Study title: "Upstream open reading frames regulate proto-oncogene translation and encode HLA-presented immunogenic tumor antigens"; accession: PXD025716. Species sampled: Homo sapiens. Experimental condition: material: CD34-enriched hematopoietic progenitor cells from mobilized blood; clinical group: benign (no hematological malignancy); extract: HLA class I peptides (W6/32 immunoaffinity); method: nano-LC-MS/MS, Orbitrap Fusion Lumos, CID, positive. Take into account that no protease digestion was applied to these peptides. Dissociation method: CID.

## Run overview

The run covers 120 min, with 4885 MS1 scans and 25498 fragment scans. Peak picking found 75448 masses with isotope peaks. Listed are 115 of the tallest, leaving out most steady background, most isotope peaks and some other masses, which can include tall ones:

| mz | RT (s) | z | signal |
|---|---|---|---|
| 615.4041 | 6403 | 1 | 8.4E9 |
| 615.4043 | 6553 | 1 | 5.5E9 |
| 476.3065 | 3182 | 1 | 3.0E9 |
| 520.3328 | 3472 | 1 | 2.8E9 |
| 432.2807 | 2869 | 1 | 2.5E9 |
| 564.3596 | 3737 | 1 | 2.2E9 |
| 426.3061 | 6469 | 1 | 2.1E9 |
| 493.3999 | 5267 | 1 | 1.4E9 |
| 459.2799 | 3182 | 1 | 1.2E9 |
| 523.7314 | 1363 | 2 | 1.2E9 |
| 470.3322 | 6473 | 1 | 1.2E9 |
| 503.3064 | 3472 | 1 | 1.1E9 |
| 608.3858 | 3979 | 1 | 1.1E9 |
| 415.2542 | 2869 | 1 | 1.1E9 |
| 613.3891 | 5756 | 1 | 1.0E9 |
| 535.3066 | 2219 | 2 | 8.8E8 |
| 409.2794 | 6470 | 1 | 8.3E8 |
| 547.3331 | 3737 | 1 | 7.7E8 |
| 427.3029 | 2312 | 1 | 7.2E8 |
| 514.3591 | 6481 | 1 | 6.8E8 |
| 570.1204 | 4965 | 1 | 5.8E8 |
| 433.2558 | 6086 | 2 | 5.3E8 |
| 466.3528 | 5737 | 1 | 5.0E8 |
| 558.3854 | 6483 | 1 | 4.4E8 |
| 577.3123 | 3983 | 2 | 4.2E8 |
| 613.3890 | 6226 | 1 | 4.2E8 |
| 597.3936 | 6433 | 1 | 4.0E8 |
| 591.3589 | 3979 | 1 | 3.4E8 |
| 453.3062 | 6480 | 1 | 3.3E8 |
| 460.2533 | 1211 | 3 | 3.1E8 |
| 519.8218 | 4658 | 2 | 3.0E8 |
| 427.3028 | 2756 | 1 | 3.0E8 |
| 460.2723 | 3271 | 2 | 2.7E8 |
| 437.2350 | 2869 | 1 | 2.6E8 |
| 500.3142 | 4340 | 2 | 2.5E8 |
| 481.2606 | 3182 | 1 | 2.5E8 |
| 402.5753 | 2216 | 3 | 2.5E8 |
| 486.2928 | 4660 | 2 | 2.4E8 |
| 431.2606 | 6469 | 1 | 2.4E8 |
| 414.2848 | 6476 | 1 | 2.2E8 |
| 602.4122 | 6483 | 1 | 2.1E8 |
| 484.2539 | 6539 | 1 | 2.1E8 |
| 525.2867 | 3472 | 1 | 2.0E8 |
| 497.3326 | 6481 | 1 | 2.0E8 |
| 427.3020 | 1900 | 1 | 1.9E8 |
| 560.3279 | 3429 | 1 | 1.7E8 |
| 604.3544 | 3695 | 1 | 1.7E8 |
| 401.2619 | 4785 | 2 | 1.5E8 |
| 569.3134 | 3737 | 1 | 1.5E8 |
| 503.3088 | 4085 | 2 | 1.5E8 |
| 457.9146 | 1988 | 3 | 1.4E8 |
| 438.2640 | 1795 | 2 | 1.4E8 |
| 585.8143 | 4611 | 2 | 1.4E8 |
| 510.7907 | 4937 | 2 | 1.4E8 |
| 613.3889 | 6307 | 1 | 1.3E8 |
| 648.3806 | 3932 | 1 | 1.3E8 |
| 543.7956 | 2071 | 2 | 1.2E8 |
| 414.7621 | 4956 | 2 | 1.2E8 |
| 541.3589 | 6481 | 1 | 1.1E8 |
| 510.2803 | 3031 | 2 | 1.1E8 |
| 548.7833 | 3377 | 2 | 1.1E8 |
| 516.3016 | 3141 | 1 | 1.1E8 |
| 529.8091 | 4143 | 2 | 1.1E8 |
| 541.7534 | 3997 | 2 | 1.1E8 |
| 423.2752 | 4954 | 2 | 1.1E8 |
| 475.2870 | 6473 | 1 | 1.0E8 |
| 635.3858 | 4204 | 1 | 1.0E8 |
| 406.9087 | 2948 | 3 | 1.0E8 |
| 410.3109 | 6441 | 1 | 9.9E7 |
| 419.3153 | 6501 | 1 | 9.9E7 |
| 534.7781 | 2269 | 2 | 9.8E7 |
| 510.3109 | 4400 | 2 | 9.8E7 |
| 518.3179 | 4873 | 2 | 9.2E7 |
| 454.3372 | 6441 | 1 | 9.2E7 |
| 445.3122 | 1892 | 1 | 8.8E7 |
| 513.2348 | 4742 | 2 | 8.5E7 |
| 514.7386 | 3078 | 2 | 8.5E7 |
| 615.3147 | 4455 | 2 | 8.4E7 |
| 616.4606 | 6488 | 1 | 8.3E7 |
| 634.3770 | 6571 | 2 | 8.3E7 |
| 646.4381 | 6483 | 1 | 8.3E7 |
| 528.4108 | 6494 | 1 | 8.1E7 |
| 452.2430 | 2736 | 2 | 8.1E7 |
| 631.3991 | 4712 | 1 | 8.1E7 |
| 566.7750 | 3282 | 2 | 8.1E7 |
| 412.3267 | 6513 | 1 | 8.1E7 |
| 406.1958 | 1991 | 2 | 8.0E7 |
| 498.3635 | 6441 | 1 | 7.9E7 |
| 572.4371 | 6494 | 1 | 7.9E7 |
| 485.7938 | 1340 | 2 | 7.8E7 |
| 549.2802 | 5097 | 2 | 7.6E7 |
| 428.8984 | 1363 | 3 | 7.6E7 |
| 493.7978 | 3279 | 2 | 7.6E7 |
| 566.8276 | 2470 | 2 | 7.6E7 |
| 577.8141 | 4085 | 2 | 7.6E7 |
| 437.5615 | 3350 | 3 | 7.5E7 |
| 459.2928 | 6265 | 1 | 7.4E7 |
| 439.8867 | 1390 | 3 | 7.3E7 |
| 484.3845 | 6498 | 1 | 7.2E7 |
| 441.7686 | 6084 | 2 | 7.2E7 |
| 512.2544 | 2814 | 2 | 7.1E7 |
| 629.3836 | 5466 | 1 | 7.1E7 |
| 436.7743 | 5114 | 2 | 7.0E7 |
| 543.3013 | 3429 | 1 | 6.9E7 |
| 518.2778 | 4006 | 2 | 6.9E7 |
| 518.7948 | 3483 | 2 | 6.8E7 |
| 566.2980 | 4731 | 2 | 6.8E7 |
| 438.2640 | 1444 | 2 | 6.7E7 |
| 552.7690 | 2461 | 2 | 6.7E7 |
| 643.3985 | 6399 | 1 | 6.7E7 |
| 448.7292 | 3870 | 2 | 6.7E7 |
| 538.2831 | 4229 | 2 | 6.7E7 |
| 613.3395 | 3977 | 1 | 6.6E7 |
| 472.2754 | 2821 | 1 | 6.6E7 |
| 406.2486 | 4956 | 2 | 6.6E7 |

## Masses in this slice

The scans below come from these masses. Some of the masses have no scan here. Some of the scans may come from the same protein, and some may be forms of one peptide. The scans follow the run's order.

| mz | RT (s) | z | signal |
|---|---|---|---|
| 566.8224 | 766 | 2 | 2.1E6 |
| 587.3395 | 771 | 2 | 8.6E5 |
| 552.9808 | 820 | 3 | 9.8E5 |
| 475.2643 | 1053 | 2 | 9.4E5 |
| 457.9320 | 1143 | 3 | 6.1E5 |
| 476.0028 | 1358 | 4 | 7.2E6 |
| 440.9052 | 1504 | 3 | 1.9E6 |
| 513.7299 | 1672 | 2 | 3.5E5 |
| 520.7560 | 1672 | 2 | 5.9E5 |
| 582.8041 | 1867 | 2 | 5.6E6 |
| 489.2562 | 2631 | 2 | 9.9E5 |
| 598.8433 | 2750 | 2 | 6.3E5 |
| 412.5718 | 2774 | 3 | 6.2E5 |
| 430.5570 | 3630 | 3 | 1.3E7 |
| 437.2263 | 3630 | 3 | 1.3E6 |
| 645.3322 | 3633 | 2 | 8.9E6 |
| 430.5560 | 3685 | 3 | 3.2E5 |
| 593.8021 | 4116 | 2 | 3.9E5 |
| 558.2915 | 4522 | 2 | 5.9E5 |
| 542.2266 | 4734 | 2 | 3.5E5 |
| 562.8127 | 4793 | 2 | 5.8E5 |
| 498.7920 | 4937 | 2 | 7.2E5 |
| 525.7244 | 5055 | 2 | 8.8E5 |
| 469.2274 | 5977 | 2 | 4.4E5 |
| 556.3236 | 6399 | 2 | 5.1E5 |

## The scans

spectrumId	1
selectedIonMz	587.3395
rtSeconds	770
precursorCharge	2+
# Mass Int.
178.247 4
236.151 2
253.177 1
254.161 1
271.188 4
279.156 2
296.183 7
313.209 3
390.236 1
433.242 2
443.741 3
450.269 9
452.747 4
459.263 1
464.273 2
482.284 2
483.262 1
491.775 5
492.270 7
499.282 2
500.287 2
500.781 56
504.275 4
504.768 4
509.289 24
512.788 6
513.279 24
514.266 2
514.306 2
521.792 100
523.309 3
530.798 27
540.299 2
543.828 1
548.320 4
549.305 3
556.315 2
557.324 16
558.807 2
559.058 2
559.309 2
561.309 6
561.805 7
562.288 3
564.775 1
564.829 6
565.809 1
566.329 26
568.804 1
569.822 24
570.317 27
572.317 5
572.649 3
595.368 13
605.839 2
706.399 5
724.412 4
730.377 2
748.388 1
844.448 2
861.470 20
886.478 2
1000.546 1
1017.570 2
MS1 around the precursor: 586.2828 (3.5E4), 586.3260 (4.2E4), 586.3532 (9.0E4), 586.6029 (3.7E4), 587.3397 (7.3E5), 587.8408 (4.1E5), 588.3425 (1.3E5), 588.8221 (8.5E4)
Fragment assignments: y5 (595.37) | y6 (724.41) | y7 (861.47) | y8 (1017.57) | y8^2 (509.29) | b2 (313.21) | b3 (450.27) | b7 (886.48) | b7^2 (443.74) | b8^2 (521.79) | y6-H2O (706.40) | y7-NH3 (844.45) | y8-NH3 (1000.55) | y8-H2O^2 (500.29) | b2-NH3 (296.18) | b3-NH3 (433.24) | b4-NH3 (562.29) | b8-H2O^2 (512.79) | b8-NH3^2 (513.28) | internal HAVR (464.27)
Likeliest peptide: RRHEHAVRL (99%)
Source protein: Pleckstrin homology domain-containing family G member 3 (PLEKHG3, A1L390)

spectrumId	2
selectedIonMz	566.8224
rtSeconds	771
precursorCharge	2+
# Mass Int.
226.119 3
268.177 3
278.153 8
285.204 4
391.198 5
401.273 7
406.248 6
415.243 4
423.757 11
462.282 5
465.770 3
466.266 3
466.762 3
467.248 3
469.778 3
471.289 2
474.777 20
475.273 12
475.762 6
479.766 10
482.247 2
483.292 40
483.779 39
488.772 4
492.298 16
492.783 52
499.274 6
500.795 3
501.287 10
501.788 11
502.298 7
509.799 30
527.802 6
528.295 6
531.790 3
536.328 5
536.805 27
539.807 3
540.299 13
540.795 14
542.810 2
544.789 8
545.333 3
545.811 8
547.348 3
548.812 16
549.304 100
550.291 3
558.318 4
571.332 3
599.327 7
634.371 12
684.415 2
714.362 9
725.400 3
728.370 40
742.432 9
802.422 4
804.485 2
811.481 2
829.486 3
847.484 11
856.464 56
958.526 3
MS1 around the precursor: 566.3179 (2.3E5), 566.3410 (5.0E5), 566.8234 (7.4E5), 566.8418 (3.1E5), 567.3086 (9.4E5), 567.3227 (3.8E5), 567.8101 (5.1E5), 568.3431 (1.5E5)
Fragment assignments: y2 (278.15) | y5 (634.37) | y8^2 (488.77) | b4 (499.27) | b8^2 (492.30) | y7-H2O (802.42) | y8-H2O (958.53) | y8-H2O^2 (479.77) | b4-NH3 (482.25) | b8-H2O^2 (483.29) | b8-NH3^2 (483.78)
Likeliest peptide: RRADRISKM (99%)
Source protein: Dedicator of cytokinesis protein 10 (DOCK10, Q96BY6)
Probably mixed in: SRQNIEKKM/2 at m/z 567.31, with y3 (406.25) | b5 (599.33) | b6 (728.37) | b7 (856.46)

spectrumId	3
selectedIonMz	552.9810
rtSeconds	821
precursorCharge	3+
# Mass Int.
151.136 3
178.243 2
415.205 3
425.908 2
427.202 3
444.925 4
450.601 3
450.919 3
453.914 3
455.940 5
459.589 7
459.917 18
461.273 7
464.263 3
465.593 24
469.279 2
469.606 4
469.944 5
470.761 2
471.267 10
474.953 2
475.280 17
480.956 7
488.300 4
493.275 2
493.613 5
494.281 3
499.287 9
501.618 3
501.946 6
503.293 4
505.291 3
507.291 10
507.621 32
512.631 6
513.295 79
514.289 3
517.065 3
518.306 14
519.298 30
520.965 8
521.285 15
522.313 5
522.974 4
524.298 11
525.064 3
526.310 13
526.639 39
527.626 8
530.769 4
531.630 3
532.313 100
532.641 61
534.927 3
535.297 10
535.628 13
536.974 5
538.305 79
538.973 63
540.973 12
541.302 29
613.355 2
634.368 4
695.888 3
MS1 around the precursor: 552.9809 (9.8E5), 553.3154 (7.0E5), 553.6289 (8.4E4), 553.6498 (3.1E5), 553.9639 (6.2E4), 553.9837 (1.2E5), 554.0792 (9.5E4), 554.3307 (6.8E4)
Fragment assignments: nothing assigned
Likeliest peptide: no reliable match

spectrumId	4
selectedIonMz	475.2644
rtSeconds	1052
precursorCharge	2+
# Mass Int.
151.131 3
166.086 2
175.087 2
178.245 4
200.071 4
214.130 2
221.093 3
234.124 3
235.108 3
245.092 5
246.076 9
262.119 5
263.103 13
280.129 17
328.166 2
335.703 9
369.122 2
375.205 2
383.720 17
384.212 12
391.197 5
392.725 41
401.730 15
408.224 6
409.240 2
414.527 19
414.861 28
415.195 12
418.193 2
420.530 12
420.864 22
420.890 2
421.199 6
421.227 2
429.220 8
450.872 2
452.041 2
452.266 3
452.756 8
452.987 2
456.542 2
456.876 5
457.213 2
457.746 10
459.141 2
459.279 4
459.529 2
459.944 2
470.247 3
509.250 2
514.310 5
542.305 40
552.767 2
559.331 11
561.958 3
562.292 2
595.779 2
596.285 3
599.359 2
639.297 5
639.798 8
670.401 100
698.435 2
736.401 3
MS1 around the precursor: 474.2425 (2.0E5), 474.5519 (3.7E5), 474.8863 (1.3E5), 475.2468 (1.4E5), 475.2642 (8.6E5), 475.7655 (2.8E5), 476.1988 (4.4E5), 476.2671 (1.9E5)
Fragment assignments: y1 (166.09) | y2 (280.13) | y3 (408.22) | y7 (736.40) | b2 (214.13) | b5 (429.22) | b6 (542.31) | b7 (670.40) | b7^2 (335.70) | b8^2 (392.73) | y2-H2O (262.12) | y2-NH3 (263.10) | y3-NH3 (391.20) | b8-H2O^2 (383.72) | b8-NH3^2 (384.21) | a6 (514.31)
Likeliest peptide: GRSGALKNF (99%)
Source protein: Nipped-B-like protein (NIPBL, Q6KC79)

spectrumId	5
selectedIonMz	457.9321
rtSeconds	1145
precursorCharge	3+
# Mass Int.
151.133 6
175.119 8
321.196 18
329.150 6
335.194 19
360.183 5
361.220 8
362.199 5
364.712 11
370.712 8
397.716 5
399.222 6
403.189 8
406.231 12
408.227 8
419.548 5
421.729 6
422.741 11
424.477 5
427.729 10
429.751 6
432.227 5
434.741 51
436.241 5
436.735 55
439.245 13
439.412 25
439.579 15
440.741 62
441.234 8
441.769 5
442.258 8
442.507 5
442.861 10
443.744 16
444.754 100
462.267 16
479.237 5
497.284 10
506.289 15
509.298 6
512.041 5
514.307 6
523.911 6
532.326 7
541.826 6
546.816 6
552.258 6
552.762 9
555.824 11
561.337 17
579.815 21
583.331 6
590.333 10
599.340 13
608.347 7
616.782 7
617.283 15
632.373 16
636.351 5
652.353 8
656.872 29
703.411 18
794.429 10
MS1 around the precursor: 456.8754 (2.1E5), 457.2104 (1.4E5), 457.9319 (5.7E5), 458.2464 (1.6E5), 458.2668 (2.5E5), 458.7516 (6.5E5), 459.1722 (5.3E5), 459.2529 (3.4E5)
Fragment assignments: y1 (175.12) | y3 (361.22) | y4 (462.27) | y5 (561.34) | y6 (632.37) | y7 (703.41) | y11^2 (608.35) | b5^2 (335.19) | b6^2 (370.71) | b7^2 (406.23) | b9^2 (506.29) | b10^2 (555.82) | b11^2 (599.34) | b5-NH3 (652.35) | b6-NH3^2 (362.20) | b7-NH3 (794.43) | b7-NH3^2 (397.72) | b9-H2O^2 (497.28) | b10-H2O^2 (546.82) | b11-H2O^2 (590.33)
Likeliest peptide: RRLNEAAVTVSR (99%)
Source protein: Cyclin-D1-binding protein 1 (CCNDBP1, O95273)

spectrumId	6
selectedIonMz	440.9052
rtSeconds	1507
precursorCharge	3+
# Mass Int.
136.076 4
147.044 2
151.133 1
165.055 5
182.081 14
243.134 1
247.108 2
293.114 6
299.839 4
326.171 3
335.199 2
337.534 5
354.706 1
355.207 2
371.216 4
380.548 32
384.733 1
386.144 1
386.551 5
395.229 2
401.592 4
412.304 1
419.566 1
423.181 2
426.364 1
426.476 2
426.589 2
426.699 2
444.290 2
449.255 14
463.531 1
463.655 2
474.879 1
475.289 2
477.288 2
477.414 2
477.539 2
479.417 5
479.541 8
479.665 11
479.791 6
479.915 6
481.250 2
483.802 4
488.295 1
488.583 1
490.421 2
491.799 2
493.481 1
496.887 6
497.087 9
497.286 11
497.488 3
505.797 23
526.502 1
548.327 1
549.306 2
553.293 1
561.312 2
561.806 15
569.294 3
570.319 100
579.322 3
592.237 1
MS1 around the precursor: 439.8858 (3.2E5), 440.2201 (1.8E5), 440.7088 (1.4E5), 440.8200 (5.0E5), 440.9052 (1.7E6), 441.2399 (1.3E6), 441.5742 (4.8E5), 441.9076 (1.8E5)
Fragment assignments: y1 (182.08) | b5^2 (335.20) | b6^2 (384.73) | b7^2 (449.26) | b8^2 (505.80) | b9^2 (570.32) | y2-H2O (293.11) | b8-NH3^2 (497.29) | b9-H2O^2 (561.31) | b9-NH3^2 (561.81) | internal EL (243.13) | immonium Y (136.08)
Likeliest peptide: RRRAEVELEY (99%)
Source protein: Rho GTPase-activating protein 4 (ARHGAP4, P98171)

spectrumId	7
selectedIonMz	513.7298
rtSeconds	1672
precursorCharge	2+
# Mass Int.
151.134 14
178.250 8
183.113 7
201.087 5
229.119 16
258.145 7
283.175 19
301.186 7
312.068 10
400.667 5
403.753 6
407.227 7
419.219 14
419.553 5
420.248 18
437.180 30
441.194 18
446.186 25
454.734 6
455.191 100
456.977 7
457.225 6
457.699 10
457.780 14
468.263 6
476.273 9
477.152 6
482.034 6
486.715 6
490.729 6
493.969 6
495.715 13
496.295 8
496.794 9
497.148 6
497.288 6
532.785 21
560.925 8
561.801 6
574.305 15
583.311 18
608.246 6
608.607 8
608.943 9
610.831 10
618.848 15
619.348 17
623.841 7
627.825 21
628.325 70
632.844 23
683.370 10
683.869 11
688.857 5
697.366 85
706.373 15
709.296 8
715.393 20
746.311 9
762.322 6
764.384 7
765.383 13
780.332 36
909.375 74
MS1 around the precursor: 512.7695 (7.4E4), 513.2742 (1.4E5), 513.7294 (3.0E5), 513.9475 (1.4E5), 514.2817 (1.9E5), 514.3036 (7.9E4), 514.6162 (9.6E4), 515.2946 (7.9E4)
Fragment assignments: y4 (419.22) | b5 (608.25) | b6 (709.30) | b7 (780.33) | b8 (909.38) | b8^2 (455.19) | y2-H2O (229.12) | b7-H2O (762.32) | b8-H2O^2 (446.19)
Likeliest peptide: YGHYSTAEV (99%)
Source protein: GA-binding protein subunit beta-2 (GABPB2, Q8TAK5)

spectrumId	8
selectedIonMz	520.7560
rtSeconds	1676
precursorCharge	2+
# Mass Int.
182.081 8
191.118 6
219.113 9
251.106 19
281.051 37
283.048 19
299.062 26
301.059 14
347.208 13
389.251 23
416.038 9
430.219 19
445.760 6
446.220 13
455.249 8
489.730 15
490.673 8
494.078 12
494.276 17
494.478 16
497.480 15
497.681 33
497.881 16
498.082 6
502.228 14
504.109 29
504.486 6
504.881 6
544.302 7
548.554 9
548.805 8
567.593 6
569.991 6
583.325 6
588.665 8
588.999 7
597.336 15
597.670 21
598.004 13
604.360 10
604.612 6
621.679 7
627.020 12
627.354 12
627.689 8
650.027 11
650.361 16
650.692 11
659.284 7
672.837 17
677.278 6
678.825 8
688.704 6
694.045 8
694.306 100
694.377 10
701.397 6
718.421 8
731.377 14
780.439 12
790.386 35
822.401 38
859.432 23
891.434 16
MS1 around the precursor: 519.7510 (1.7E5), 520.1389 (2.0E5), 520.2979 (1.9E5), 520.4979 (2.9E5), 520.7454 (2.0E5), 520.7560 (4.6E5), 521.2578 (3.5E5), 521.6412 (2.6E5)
Fragment assignments: y1 (182.08) | y6 (694.31) | y7 (822.40) | b2 (219.11) | b3 (347.21) | b7 (731.38) | b8 (859.43) | b8^2 (430.22) | y6-NH3 (677.28) | a2 (191.12)
Likeliest peptide: FAKPGTEQY (99%)
Source protein: Sorting nexin-9 (SNX9, Q9Y5X1)

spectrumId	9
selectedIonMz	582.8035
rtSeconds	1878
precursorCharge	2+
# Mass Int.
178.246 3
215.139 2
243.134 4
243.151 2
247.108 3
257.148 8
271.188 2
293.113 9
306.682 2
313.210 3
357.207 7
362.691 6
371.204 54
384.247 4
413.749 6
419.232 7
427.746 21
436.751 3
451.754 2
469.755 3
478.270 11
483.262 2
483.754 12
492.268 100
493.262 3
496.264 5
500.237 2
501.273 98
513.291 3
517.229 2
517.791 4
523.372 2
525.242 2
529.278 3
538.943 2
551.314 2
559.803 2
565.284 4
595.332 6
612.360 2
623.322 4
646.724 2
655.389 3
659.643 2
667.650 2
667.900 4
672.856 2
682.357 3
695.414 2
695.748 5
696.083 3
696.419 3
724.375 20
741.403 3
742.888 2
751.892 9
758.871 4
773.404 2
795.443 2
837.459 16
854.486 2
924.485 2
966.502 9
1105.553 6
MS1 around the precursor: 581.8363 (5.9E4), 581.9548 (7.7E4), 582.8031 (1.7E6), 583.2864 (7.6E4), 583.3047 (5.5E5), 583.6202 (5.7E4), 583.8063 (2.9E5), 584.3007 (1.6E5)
Compared with scan 6, the neutral mass is about 156.10 Da lighter. Shifted by that mass, divided by the ion's charge: scan 6's b5^2 to 257.15 (b4^2 here), b6^2 to 306.68 (b5^2 here), b7^2 to 371.20 (b6^2 here), b8^2 to 427.75 (b7^2 here), b9^2 to 492.27 (b8^2 here).
Fragment assignments: b2 (313.21) | b3 (384.25) | b4 (513.29) | b4^2 (257.15) | b5 (612.36) | b5^2 (306.68) | b6 (741.40) | b6^2 (371.20) | b7 (854.49) | b7^2 (427.75) | b8^2 (492.27) | y2-H2O (293.11) | b4-NH3 (496.26) | b5-NH3 (595.33) | b6-NH3 (724.38) | b6-NH3^2 (362.69) | b7-NH3 (837.46) | b7-NH3^2 (419.23) | b8-NH3 (966.50) | b8-H2O^2 (483.26) | b8-NH3^2 (483.75) | internal EL-CO (215.14) | internal EL (243.13)
Likeliest peptide: RRAEVELEY (99%)
Source protein: Rho GTPase-activating protein 4 (ARHGAP4, P98171)

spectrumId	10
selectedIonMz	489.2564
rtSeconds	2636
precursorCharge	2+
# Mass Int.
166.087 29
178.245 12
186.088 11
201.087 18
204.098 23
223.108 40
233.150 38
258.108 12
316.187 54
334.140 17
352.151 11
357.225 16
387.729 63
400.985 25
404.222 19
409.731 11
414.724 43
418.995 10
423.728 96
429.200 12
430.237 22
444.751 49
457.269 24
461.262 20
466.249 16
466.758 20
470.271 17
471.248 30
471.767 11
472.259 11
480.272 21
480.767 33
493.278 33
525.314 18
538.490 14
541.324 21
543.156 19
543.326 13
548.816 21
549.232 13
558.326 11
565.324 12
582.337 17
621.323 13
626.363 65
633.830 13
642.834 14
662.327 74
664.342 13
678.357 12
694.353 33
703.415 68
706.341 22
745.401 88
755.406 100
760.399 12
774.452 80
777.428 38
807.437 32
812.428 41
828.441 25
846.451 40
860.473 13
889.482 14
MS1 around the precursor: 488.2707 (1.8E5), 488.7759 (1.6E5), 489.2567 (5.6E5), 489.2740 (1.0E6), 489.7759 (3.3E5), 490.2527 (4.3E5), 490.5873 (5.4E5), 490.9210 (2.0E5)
Fragment assignments: y1 (166.09) | y2 (223.11) | y3 (352.15) | y6 (664.34) | y7 (777.43) | b2 (201.09) | b4 (470.27) | b6 (626.36) | b7 (755.41) | b8 (812.43) | y3-H2O (334.14) | y7-NH3 (760.40)
Likeliest peptide: AELRGVEGF (99%)
Source protein: GRB2-related adapter protein (GRAP, Q13588) (or a close relative)

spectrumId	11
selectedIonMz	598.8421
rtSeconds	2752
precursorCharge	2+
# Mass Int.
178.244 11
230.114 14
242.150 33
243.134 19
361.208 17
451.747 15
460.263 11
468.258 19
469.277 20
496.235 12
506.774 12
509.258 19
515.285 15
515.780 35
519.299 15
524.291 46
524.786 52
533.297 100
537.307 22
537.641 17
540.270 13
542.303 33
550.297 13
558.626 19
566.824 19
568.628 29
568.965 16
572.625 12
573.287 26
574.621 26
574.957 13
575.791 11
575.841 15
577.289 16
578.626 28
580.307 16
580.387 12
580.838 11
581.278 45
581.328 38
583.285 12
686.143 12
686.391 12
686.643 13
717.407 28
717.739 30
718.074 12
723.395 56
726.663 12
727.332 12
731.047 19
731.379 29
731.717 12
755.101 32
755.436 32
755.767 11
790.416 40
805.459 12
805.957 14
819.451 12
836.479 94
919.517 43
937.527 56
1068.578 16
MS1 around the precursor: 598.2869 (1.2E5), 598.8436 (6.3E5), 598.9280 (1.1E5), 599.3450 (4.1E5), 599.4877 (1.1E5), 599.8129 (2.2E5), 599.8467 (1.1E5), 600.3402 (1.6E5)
Fragment assignments: y3 (361.21) | y8 (1068.58) | b5 (723.40) | b6 (836.48) | b7 (937.53) | b8^2 (533.30) | y2-H2O (242.15) | y2-NH3 (243.13) | b6-NH3 (819.45) | b7-H2O (919.52) | b7-H2O^2 (460.26) | b8-H2O^2 (524.29) | b8-NH3^2 (524.79)
Likeliest peptide: KRYFQLTQL (99%)
Source protein: Dedicator of cytokinesis protein 10 (DOCK10, Q96BY6)

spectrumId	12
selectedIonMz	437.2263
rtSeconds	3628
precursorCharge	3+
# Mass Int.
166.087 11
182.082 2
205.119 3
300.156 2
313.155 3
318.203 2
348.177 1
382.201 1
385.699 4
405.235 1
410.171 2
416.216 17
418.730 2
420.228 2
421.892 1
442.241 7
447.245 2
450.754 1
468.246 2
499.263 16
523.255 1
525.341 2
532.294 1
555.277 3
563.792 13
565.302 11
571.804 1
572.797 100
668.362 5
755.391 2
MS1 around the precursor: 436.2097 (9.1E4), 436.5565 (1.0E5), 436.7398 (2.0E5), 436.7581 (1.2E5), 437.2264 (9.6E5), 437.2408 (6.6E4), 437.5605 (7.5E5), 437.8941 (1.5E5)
Fragment assignments: y1 (166.09) | y2 (313.16) | b6^2 (385.70) | b7^2 (442.24) | b8^2 (499.26) | b9^2 (572.80) | y3-NH3 (410.17) | y4-NH3 (523.26) | b9-H2O^2 (563.79)
Likeliest peptide: RRNDDIINFF (90%)
Source protein: Rap guanine nucleotide exchange factor 1 (RAPGEF1, Q13905)

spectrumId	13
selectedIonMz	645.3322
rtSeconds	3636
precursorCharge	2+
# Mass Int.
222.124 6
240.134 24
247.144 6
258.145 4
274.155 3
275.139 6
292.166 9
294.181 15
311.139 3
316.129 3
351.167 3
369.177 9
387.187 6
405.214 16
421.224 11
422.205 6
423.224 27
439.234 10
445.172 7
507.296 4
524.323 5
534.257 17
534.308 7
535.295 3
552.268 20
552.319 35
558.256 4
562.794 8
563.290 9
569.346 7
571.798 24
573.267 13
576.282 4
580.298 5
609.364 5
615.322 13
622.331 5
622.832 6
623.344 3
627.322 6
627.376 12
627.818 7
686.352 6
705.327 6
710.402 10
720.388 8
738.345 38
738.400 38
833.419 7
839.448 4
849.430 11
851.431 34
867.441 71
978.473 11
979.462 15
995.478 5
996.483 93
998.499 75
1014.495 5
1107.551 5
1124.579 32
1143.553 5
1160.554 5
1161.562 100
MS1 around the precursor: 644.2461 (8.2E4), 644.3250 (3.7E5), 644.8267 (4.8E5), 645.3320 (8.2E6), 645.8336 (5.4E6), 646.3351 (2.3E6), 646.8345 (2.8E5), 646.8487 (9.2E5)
Fragment assignments: y2 (294.18) | y3 (423.22) | y4 (552.27) | y5 (738.35) | y6 (851.43) | y7 (998.50) | y8 (1161.56) | b2 (292.17) | b3 (439.23) | b4 (552.32) | b5 (738.40) | b6 (867.44) | b7 (996.48) | b8 (1124.58) | b8^2 (562.79) | y3-H2O (405.21) | y4-H2O (534.26) | y6-H2O (833.42) | y8-H2O (1143.55) | b2-H2O (274.16) | b2-NH3 (275.14) | b3-H2O (421.22) | b3-NH3 (422.21) | b4-H2O (534.31) | b4-NH3 (535.30) | b5-H2O (720.39) | b6-H2O (849.43) | b7-H2O (978.47) | b7-NH3 (979.46) | b8-NH3 (1107.55) | a4 (524.32) | a5 (710.40) | a6 (839.45) | internal EK-H2O (240.13) | internal EK (258.15) | internal YF (311.14) | internal WE (316.13) | internal EEK-H2O (369.18) | internal EEK (387.19) | internal WEE (445.17) | internal LWEE (558.26) | internal WEEK (573.27) | internal FLWE (576.28)
Likeliest peptide: KYFLWEEKF (99%)
Source protein: GRB2-related adapter protein (GRAP, Q13588)

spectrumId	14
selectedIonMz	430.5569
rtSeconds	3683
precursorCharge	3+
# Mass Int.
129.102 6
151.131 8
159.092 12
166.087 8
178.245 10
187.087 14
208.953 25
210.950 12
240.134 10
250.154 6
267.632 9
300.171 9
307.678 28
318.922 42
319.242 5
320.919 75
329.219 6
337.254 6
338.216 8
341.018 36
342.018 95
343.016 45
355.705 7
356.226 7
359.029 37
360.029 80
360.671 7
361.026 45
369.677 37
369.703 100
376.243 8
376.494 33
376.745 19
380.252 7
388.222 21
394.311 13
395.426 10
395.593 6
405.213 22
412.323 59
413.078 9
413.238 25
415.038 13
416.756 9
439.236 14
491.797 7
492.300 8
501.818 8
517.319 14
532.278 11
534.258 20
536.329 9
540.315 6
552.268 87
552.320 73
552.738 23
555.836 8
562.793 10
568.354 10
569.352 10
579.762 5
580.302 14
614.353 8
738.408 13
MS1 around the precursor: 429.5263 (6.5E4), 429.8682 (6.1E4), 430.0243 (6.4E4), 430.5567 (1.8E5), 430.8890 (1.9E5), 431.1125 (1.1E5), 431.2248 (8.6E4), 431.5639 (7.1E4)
Same neutral mass as scan 13, in a different charge state. Recurring here: that scan's b3, b4, b8^2 and y4.
Fragment assignments: y1 (166.09) | y4 (552.27) | y5^2 (369.68) | b3 (439.24) | b4 (552.32) | b5^2 (369.70) | b8^2 (562.79) | y3-H2O (405.21) | y4-H2O (534.26) | y4-H2O^2 (267.63) | y5-H2O^2 (360.67) | immonium W (159.09)
Likeliest peptide: KYFLWEEKF (99%)
Source protein: GRB2-related adapter protein (GRAP, Q13588)

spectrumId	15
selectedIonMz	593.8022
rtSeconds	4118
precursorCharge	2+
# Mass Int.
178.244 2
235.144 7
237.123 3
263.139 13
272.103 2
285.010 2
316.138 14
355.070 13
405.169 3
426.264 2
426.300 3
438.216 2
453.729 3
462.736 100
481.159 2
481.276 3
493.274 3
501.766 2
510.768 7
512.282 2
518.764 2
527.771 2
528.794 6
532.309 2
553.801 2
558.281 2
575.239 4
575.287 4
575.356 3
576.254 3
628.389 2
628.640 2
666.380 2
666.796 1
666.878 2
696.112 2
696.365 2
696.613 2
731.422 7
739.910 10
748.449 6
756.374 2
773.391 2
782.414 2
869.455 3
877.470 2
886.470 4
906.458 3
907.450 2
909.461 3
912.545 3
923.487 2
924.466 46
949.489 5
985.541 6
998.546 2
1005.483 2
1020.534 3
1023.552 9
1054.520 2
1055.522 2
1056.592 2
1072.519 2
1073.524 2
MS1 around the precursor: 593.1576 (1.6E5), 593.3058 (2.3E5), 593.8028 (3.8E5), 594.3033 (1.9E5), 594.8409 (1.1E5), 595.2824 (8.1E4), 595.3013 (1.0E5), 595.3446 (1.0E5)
Fragment assignments: y6 (756.37) | b2 (263.14) | b8 (924.47) | b8^2 (462.74) | b8-H2O (906.46) | b8-NH3 (907.45) | b8-H2O^2 (453.73) | a2 (235.14)
Likeliest peptide: VYPASKMFPF (90%)
Source protein: Cytoskeleton-associated protein 5 (CKAP5, Q14008)

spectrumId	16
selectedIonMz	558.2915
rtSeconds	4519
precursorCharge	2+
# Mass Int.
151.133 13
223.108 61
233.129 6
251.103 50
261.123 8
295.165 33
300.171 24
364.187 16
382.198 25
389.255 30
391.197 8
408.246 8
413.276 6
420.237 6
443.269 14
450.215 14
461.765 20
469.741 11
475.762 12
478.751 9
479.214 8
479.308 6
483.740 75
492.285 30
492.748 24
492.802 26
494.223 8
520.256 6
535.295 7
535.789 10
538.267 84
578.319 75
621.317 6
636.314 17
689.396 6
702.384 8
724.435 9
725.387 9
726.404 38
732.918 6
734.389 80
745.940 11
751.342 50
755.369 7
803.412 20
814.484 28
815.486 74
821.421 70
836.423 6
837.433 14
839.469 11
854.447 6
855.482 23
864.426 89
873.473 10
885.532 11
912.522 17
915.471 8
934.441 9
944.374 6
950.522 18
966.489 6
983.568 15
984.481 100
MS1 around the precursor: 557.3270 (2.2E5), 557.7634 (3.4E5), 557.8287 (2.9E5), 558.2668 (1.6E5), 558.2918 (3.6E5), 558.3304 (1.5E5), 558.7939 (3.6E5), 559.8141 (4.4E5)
Fragment assignments: y2 (295.17) | y3 (382.20) | y5 (578.32) | y6 (725.39) | b3 (391.20) | b4 (538.27) | b6 (734.39) | b7 (821.42) | b8 (984.48) | b8^2 (492.75) | y3-H2O (364.19) | b4-H2O (520.26) | b4-NH3^2 (261.12) | b7-H2O (803.41) | b8-H2O^2 (483.74)
Likeliest peptide: KFDFPVSYL (99%)
Source protein: Sphingomyelin phosphodiesterase 4 (SMPD4, Q9NXE4)
Probably mixed in: SYLDSVHFF/2 at m/z 557.76, with b2 (251.10) | y3 (450.22) | b4 (479.21) | y5 (636.31) | y6 (751.34) | y7 (864.43)

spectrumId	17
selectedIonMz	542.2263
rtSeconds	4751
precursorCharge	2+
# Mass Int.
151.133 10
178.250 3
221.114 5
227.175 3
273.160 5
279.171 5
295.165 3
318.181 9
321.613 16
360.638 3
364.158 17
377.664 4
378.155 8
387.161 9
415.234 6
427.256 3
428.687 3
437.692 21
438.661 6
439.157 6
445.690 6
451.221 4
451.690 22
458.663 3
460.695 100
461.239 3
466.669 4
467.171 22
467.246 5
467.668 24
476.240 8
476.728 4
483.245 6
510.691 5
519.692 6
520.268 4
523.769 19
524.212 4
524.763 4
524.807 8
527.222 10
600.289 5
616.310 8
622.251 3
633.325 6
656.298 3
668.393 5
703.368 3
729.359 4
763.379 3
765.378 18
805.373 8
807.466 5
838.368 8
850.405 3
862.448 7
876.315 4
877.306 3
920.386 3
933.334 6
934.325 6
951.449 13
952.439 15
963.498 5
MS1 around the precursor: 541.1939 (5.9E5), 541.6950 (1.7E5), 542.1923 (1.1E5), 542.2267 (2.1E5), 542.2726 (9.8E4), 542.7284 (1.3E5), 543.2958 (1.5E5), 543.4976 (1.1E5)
Fragment assignments: nothing assigned
Likeliest peptide: no reliable match

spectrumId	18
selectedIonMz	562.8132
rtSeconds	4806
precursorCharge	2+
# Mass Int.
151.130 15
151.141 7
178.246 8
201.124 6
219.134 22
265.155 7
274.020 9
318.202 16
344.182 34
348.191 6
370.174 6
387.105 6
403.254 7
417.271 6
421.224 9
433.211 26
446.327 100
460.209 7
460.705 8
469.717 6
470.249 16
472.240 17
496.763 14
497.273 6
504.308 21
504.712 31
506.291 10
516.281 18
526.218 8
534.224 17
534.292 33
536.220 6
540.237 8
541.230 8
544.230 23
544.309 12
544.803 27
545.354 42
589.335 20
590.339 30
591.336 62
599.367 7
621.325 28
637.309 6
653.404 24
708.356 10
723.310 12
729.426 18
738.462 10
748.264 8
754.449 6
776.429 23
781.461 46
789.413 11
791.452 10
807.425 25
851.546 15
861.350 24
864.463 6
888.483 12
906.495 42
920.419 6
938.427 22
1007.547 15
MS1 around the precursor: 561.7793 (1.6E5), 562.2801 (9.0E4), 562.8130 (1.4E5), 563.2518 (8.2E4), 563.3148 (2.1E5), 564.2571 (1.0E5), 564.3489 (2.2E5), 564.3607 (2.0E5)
Fragment assignments: y2 (219.13) | y3 (318.20) | y4 (417.27) | y5 (504.31) | y6 (591.34) | y8 (791.45) | b5 (534.29) | b6 (621.33) | b7 (708.36) | b8 (807.43) | b9 (906.50) | b10 (1007.55) | y2-H2O (201.12) | b5-H2O (516.28) | b8-H2O (789.41) | b9-H2O (888.48)
Likeliest peptide: GLYSLSSVVTV (99%)
Source protein: Immunoglobulin gamma-1 heavy chain (P0DOX5) (or a close relative)

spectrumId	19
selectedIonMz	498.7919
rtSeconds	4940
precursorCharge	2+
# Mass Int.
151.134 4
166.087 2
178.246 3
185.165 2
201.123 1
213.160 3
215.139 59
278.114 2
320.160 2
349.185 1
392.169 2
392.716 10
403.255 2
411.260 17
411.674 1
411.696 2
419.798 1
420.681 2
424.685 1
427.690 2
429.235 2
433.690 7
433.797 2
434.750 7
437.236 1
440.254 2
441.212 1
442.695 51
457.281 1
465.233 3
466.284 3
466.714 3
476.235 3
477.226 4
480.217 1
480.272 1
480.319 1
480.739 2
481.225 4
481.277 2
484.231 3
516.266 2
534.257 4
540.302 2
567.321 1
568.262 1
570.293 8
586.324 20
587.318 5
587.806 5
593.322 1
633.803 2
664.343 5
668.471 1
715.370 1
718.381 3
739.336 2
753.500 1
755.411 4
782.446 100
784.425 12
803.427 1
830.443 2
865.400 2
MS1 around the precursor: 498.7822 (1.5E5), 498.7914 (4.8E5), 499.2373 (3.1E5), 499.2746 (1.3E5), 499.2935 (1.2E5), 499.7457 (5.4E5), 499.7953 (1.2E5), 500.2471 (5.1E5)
Fragment assignments: y2 (215.14) | y4 (411.26) | y5 (540.30) | y7 (784.43) | b2 (213.16) | b4 (457.28) | b5 (586.32) | b7 (782.45) | a2 (185.17) | internal PFEPV (570.29)
Likeliest peptide: VLPFEPVPV (99%)
Source protein: Leucine--tRNA ligase, cytoplasmic (LARS1, Q9P2J5)

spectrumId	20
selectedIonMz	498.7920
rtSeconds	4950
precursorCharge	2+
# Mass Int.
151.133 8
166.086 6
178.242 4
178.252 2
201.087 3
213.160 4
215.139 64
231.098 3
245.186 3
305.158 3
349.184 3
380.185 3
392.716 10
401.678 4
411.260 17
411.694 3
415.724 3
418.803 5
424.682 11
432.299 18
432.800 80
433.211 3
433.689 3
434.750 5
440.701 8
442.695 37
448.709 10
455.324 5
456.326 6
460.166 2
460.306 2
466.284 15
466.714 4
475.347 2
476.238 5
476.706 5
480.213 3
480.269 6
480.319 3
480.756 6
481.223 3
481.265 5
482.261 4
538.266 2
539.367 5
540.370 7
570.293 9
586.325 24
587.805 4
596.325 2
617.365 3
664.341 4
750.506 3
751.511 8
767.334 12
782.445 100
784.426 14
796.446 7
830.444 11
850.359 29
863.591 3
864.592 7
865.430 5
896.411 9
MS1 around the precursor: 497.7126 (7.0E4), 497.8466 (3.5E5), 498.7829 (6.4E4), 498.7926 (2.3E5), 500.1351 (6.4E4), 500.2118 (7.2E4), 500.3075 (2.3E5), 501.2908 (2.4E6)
The same precursor as scan 19 and at about the same time. Shared peaks include that scan's b2, b5, b7, y2, y4 and y7.
Fragment assignments: y2 (215.14) | y4 (411.26) | y7 (784.43) | b2 (213.16) | b5 (586.33) | b7 (782.45) | internal PFEPV (570.29)
Likeliest peptide: VLPFEPVPV (90%)
Source protein: Leucine--tRNA ligase, cytoplasmic (LARS1, Q9P2J5)

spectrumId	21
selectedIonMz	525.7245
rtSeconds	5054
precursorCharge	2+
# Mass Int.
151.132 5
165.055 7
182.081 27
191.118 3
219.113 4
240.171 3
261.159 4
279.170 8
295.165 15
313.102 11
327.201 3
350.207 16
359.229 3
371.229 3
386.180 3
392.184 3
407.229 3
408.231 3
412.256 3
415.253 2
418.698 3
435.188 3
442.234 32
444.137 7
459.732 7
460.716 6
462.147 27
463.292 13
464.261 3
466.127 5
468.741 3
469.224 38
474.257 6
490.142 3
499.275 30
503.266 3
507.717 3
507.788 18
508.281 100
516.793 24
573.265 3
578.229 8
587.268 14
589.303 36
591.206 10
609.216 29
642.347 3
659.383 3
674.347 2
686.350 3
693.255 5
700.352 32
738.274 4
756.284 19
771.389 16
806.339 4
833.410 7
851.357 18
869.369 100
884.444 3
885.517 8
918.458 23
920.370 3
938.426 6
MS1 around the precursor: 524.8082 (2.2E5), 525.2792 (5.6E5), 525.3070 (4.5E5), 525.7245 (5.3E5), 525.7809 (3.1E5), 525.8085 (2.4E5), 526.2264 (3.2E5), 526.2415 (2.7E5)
Fragment assignments: y1 (182.08) | y2 (295.17) | y3 (442.23) | y4 (589.30) | b5 (462.15) | b6 (609.22) | b7 (756.28) | b8 (869.37) | b5-H2O (444.14) | b6-H2O (591.21) | b7-H2O (738.27) | b8-H2O (851.36) | internal FFL (408.23)
Likeliest peptide: DSDGSFFLY (99%)
Source protein: Immunoglobulin gamma-1 heavy chain (P0DOX5) (or a close relative)
Probably mixed in: SLQEEIAFL/2 at m/z 525.28, with y2 (279.17) | y3 (350.21) | y4 (463.29) | b5 (587.27) | b6 (700.35) | b7 (771.39) | b8 (918.46)

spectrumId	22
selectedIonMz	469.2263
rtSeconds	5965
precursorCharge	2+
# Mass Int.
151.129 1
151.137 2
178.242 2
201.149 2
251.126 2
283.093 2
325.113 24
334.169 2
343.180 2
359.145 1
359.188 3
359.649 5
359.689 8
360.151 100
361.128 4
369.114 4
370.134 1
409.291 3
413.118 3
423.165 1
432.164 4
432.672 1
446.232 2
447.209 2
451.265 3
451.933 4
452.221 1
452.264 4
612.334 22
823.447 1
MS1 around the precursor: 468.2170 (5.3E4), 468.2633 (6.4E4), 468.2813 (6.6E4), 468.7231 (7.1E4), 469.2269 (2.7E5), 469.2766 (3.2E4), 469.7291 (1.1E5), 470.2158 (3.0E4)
Fragment assignments: nothing assigned
Likeliest peptide: unknown

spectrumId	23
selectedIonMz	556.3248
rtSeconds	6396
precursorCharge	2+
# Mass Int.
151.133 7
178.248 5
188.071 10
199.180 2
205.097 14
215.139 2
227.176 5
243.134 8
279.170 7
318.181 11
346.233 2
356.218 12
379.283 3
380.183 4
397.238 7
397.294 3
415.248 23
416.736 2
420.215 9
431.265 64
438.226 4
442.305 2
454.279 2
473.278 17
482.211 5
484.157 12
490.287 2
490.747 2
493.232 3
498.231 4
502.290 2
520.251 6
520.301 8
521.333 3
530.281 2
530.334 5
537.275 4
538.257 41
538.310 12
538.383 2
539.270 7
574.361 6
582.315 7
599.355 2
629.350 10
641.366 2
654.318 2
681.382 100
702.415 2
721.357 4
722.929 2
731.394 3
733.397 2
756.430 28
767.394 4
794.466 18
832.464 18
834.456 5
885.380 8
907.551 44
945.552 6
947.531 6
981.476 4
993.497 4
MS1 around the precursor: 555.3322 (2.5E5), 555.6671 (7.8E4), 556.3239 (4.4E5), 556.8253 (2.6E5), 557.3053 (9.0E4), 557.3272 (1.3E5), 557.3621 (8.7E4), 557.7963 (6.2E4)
Fragment assignments: y1 (205.10) | y2 (318.18) | y3 (431.27) | y4 (530.33) | y6 (756.43) | b2 (243.13) | b3 (356.22) | b5 (582.32) | b6 (681.38) | b7 (794.47) | b8 (907.55) | y5-H2O (641.37) | a2 (215.14) | internal LL-CO (199.18) | internal LL (227.18)
Likeliest peptide: IEIPEVLLW (99%)
Source protein: Rap guanine nucleotide exchange factor 1 (RAPGEF1, Q13905)

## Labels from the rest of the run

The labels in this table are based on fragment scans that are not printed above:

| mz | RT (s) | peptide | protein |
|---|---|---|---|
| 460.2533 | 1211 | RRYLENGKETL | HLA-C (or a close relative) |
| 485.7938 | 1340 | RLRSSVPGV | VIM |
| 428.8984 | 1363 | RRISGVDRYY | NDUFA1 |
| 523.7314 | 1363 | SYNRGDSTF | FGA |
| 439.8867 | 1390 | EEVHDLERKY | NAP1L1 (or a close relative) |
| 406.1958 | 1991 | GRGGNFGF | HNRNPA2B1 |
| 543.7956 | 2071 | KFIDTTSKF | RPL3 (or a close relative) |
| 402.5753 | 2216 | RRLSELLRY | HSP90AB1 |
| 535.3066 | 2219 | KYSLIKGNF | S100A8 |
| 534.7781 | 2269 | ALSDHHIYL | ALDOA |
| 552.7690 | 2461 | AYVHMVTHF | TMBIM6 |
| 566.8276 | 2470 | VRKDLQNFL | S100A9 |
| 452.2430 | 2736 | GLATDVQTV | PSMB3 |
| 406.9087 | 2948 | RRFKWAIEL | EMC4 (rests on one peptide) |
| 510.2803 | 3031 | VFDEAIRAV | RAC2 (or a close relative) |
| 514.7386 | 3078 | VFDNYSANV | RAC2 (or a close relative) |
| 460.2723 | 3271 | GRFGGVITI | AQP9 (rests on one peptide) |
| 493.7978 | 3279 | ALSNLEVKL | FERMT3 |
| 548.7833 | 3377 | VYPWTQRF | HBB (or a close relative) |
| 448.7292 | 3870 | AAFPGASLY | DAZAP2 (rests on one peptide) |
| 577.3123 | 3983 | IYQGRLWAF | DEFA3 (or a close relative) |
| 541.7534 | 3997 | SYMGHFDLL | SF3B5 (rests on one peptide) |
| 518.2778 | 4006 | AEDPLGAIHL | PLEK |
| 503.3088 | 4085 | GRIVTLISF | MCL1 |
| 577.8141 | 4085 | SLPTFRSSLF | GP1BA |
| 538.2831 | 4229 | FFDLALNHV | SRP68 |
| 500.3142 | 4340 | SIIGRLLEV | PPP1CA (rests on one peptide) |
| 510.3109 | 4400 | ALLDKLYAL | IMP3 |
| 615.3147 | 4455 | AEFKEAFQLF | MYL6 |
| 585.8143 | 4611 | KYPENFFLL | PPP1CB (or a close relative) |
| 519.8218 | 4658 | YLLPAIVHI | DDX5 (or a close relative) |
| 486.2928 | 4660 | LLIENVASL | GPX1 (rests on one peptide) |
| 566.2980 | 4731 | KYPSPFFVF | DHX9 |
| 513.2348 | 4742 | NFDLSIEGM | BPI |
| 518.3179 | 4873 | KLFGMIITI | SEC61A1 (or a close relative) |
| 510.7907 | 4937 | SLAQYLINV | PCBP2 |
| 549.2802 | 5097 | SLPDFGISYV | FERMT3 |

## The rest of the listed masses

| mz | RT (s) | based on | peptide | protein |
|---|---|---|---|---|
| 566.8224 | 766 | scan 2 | RRADRISKM | DOCK10 |
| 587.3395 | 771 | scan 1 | RRHEHAVRL | PLEKHG3 |
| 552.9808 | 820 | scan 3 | unassigned | - |
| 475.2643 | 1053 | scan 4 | GRSGALKNF | NIPBL |
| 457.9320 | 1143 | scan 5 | RRLNEAAVTVSR | CCNDBP1 |
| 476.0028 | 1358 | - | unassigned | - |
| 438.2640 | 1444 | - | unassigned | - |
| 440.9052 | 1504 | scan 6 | RRRAEVELEY | ARHGAP4 |
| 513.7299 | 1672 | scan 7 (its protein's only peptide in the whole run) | YGHYSTAEV | GABPB2 (rests on one peptide) |
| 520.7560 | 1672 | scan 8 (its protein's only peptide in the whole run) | FAKPGTEQY | SNX9 (rests on one peptide) |
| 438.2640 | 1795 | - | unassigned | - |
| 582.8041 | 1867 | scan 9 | RRAEVELEY | ARHGAP4 |
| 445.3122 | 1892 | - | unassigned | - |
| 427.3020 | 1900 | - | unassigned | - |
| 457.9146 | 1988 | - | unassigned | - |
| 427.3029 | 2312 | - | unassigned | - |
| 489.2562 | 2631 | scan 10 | AELRGVEGF | GRAP (or a close relative) |
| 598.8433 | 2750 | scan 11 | KRYFQLTQL | DOCK10 |
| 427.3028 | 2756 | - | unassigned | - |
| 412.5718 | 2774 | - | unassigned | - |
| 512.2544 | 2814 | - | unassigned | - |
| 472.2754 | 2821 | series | likely an ethoxylated polymer, one of a series with steps of C2H4O | - |
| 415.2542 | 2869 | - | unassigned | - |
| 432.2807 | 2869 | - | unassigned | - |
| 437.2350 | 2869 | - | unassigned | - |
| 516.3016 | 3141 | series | likely an ethoxylated polymer, one of a series with steps of C2H4O | - |
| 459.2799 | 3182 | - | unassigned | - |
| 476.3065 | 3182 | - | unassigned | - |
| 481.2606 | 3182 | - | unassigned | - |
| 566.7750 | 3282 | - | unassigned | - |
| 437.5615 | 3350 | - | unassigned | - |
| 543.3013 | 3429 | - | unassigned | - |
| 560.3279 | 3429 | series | likely an ethoxylated polymer, one of a series with steps of C2H4O | - |
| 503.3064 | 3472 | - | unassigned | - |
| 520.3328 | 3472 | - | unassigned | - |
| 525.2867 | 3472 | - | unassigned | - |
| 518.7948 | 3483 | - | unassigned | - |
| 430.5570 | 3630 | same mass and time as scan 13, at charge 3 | KYFLWEEKF | GRAP |
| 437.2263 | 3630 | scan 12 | RRNDDIINFF | RAPGEF1 |
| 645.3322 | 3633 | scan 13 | KYFLWEEKF | GRAP |
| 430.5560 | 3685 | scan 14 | KYFLWEEKF | GRAP |
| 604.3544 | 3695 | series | likely an ethoxylated polymer, one of a series with steps of C2H4O | - |
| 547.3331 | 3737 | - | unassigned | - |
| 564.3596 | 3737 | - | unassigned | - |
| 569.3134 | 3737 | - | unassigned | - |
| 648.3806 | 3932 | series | likely an ethoxylated polymer, one of a series with steps of C2H4O | - |
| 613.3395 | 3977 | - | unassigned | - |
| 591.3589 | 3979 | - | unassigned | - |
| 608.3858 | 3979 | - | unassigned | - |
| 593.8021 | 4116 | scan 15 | VYPASKMFPF | CKAP5 |
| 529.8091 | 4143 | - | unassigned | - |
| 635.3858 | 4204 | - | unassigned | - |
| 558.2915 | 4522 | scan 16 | KFDFPVSYL | SMPD4 |
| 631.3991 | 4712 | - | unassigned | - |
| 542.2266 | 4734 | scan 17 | unassigned | - |
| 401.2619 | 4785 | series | likely an ethoxylated polymer, one of a series with steps of C2H4O | - |
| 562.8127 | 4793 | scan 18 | GLYSLSSVVTV | Immunoglobulin gamma-1 heavy chain (P0DOX5) (or a close relative) |
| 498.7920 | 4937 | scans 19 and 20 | VLPFEPVPV | LARS1 |
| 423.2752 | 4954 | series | likely an ethoxylated polymer, one of a series with steps of C2H4O | - |
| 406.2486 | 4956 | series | likely an ethoxylated polymer, one of a series with steps of C2H4O | - |
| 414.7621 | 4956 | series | likely an ethoxylated polymer, one of a series with steps of C2H4O | - |
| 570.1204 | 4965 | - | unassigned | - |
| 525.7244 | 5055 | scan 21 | DSDGSFFLY | Immunoglobulin gamma-1 heavy chain (P0DOX5) (or a close relative) |
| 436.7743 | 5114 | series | likely an ethoxylated polymer, one of a series with steps of C2H4O | - |
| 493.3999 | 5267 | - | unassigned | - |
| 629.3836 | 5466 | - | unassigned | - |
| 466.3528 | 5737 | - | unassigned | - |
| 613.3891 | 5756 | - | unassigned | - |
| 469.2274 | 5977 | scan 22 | unassigned | - |
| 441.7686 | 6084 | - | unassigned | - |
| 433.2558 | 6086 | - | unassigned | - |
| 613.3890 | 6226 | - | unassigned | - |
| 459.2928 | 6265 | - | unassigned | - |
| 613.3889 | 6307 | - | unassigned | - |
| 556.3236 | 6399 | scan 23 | IEIPEVLLW | RAPGEF1 |
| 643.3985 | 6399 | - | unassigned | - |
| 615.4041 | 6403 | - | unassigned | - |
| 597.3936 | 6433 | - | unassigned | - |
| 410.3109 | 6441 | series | likely an ethoxylated polymer, one of a series with steps of C2H4O | - |
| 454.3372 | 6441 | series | likely an ethoxylated polymer, one of a series with steps of C2H4O | - |
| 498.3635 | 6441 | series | likely an ethoxylated polymer, one of a series with steps of C2H4O | - |
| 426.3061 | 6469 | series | likely an ethoxylated polymer, one of a series with steps of C2H4O | - |
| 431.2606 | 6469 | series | likely an ethoxylated polymer, one of a series with steps of C2H4O | - |
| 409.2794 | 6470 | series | likely an ethoxylated polymer, one of a series with steps of C2H4O | - |
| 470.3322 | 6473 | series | likely an ethoxylated polymer, one of a series with steps of C2H4O | - |
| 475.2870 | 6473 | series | likely an ethoxylated polymer, one of a series with steps of C2H4O | - |
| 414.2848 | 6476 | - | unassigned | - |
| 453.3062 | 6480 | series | likely an ethoxylated polymer, one of a series with steps of C2H4O | - |
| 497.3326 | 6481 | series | likely an ethoxylated polymer, one of a series with steps of C2H4O | - |
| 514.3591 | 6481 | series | likely an ethoxylated polymer, one of a series with steps of C2H4O | - |
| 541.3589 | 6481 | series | likely an ethoxylated polymer, one of a series with steps of C2H4O | - |
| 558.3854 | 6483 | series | likely an ethoxylated polymer, one of a series with steps of C2H4O | - |
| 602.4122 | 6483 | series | likely an ethoxylated polymer, one of a series with steps of C2H4O | - |
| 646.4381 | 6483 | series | likely an ethoxylated polymer, one of a series with steps of C2H4O | - |
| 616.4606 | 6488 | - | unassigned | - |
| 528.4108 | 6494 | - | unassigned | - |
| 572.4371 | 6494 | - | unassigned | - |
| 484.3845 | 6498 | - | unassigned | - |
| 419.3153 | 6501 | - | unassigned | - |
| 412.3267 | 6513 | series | likely an ethoxylated polymer, one of a series with steps of C2H4O | - |
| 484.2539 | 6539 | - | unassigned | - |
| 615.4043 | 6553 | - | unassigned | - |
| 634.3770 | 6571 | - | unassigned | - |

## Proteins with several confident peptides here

- Scans 2 and 11: 2 peptides of Dedicator of cytokinesis protein 10 (DOCK10, Q96BY6). These scans cover residues 208-216 and 602-610 of its 2186 residues.
- Scans 6 and 9: 2 peptides of Rho GTPase-activating protein 4 (ARHGAP4, P98171). These scans cover residues 54-63 of its 946 residues.
- Scans 10, 13 and 14: 2 peptides of GRB2-related adapter protein (GRAP, Q13588). These scans cover residues 39-47 and 117-125 of its 217 residues. 1 of the peptides could also come from a close relative.
- Scans 12 and 23: 2 peptides of Rap guanine nucleotide exchange factor 1 (RAPGEF1, Q13905). These scans cover residues 859-867 and 1033-1042 of its 1077 residues.
- Scans 18 and 21: 2 peptides of Immunoglobulin gamma-1 heavy chain (P0DOX5). These scans cover residues 180-190 and 401-409 of its 449 residues. Each could also come from a close relative.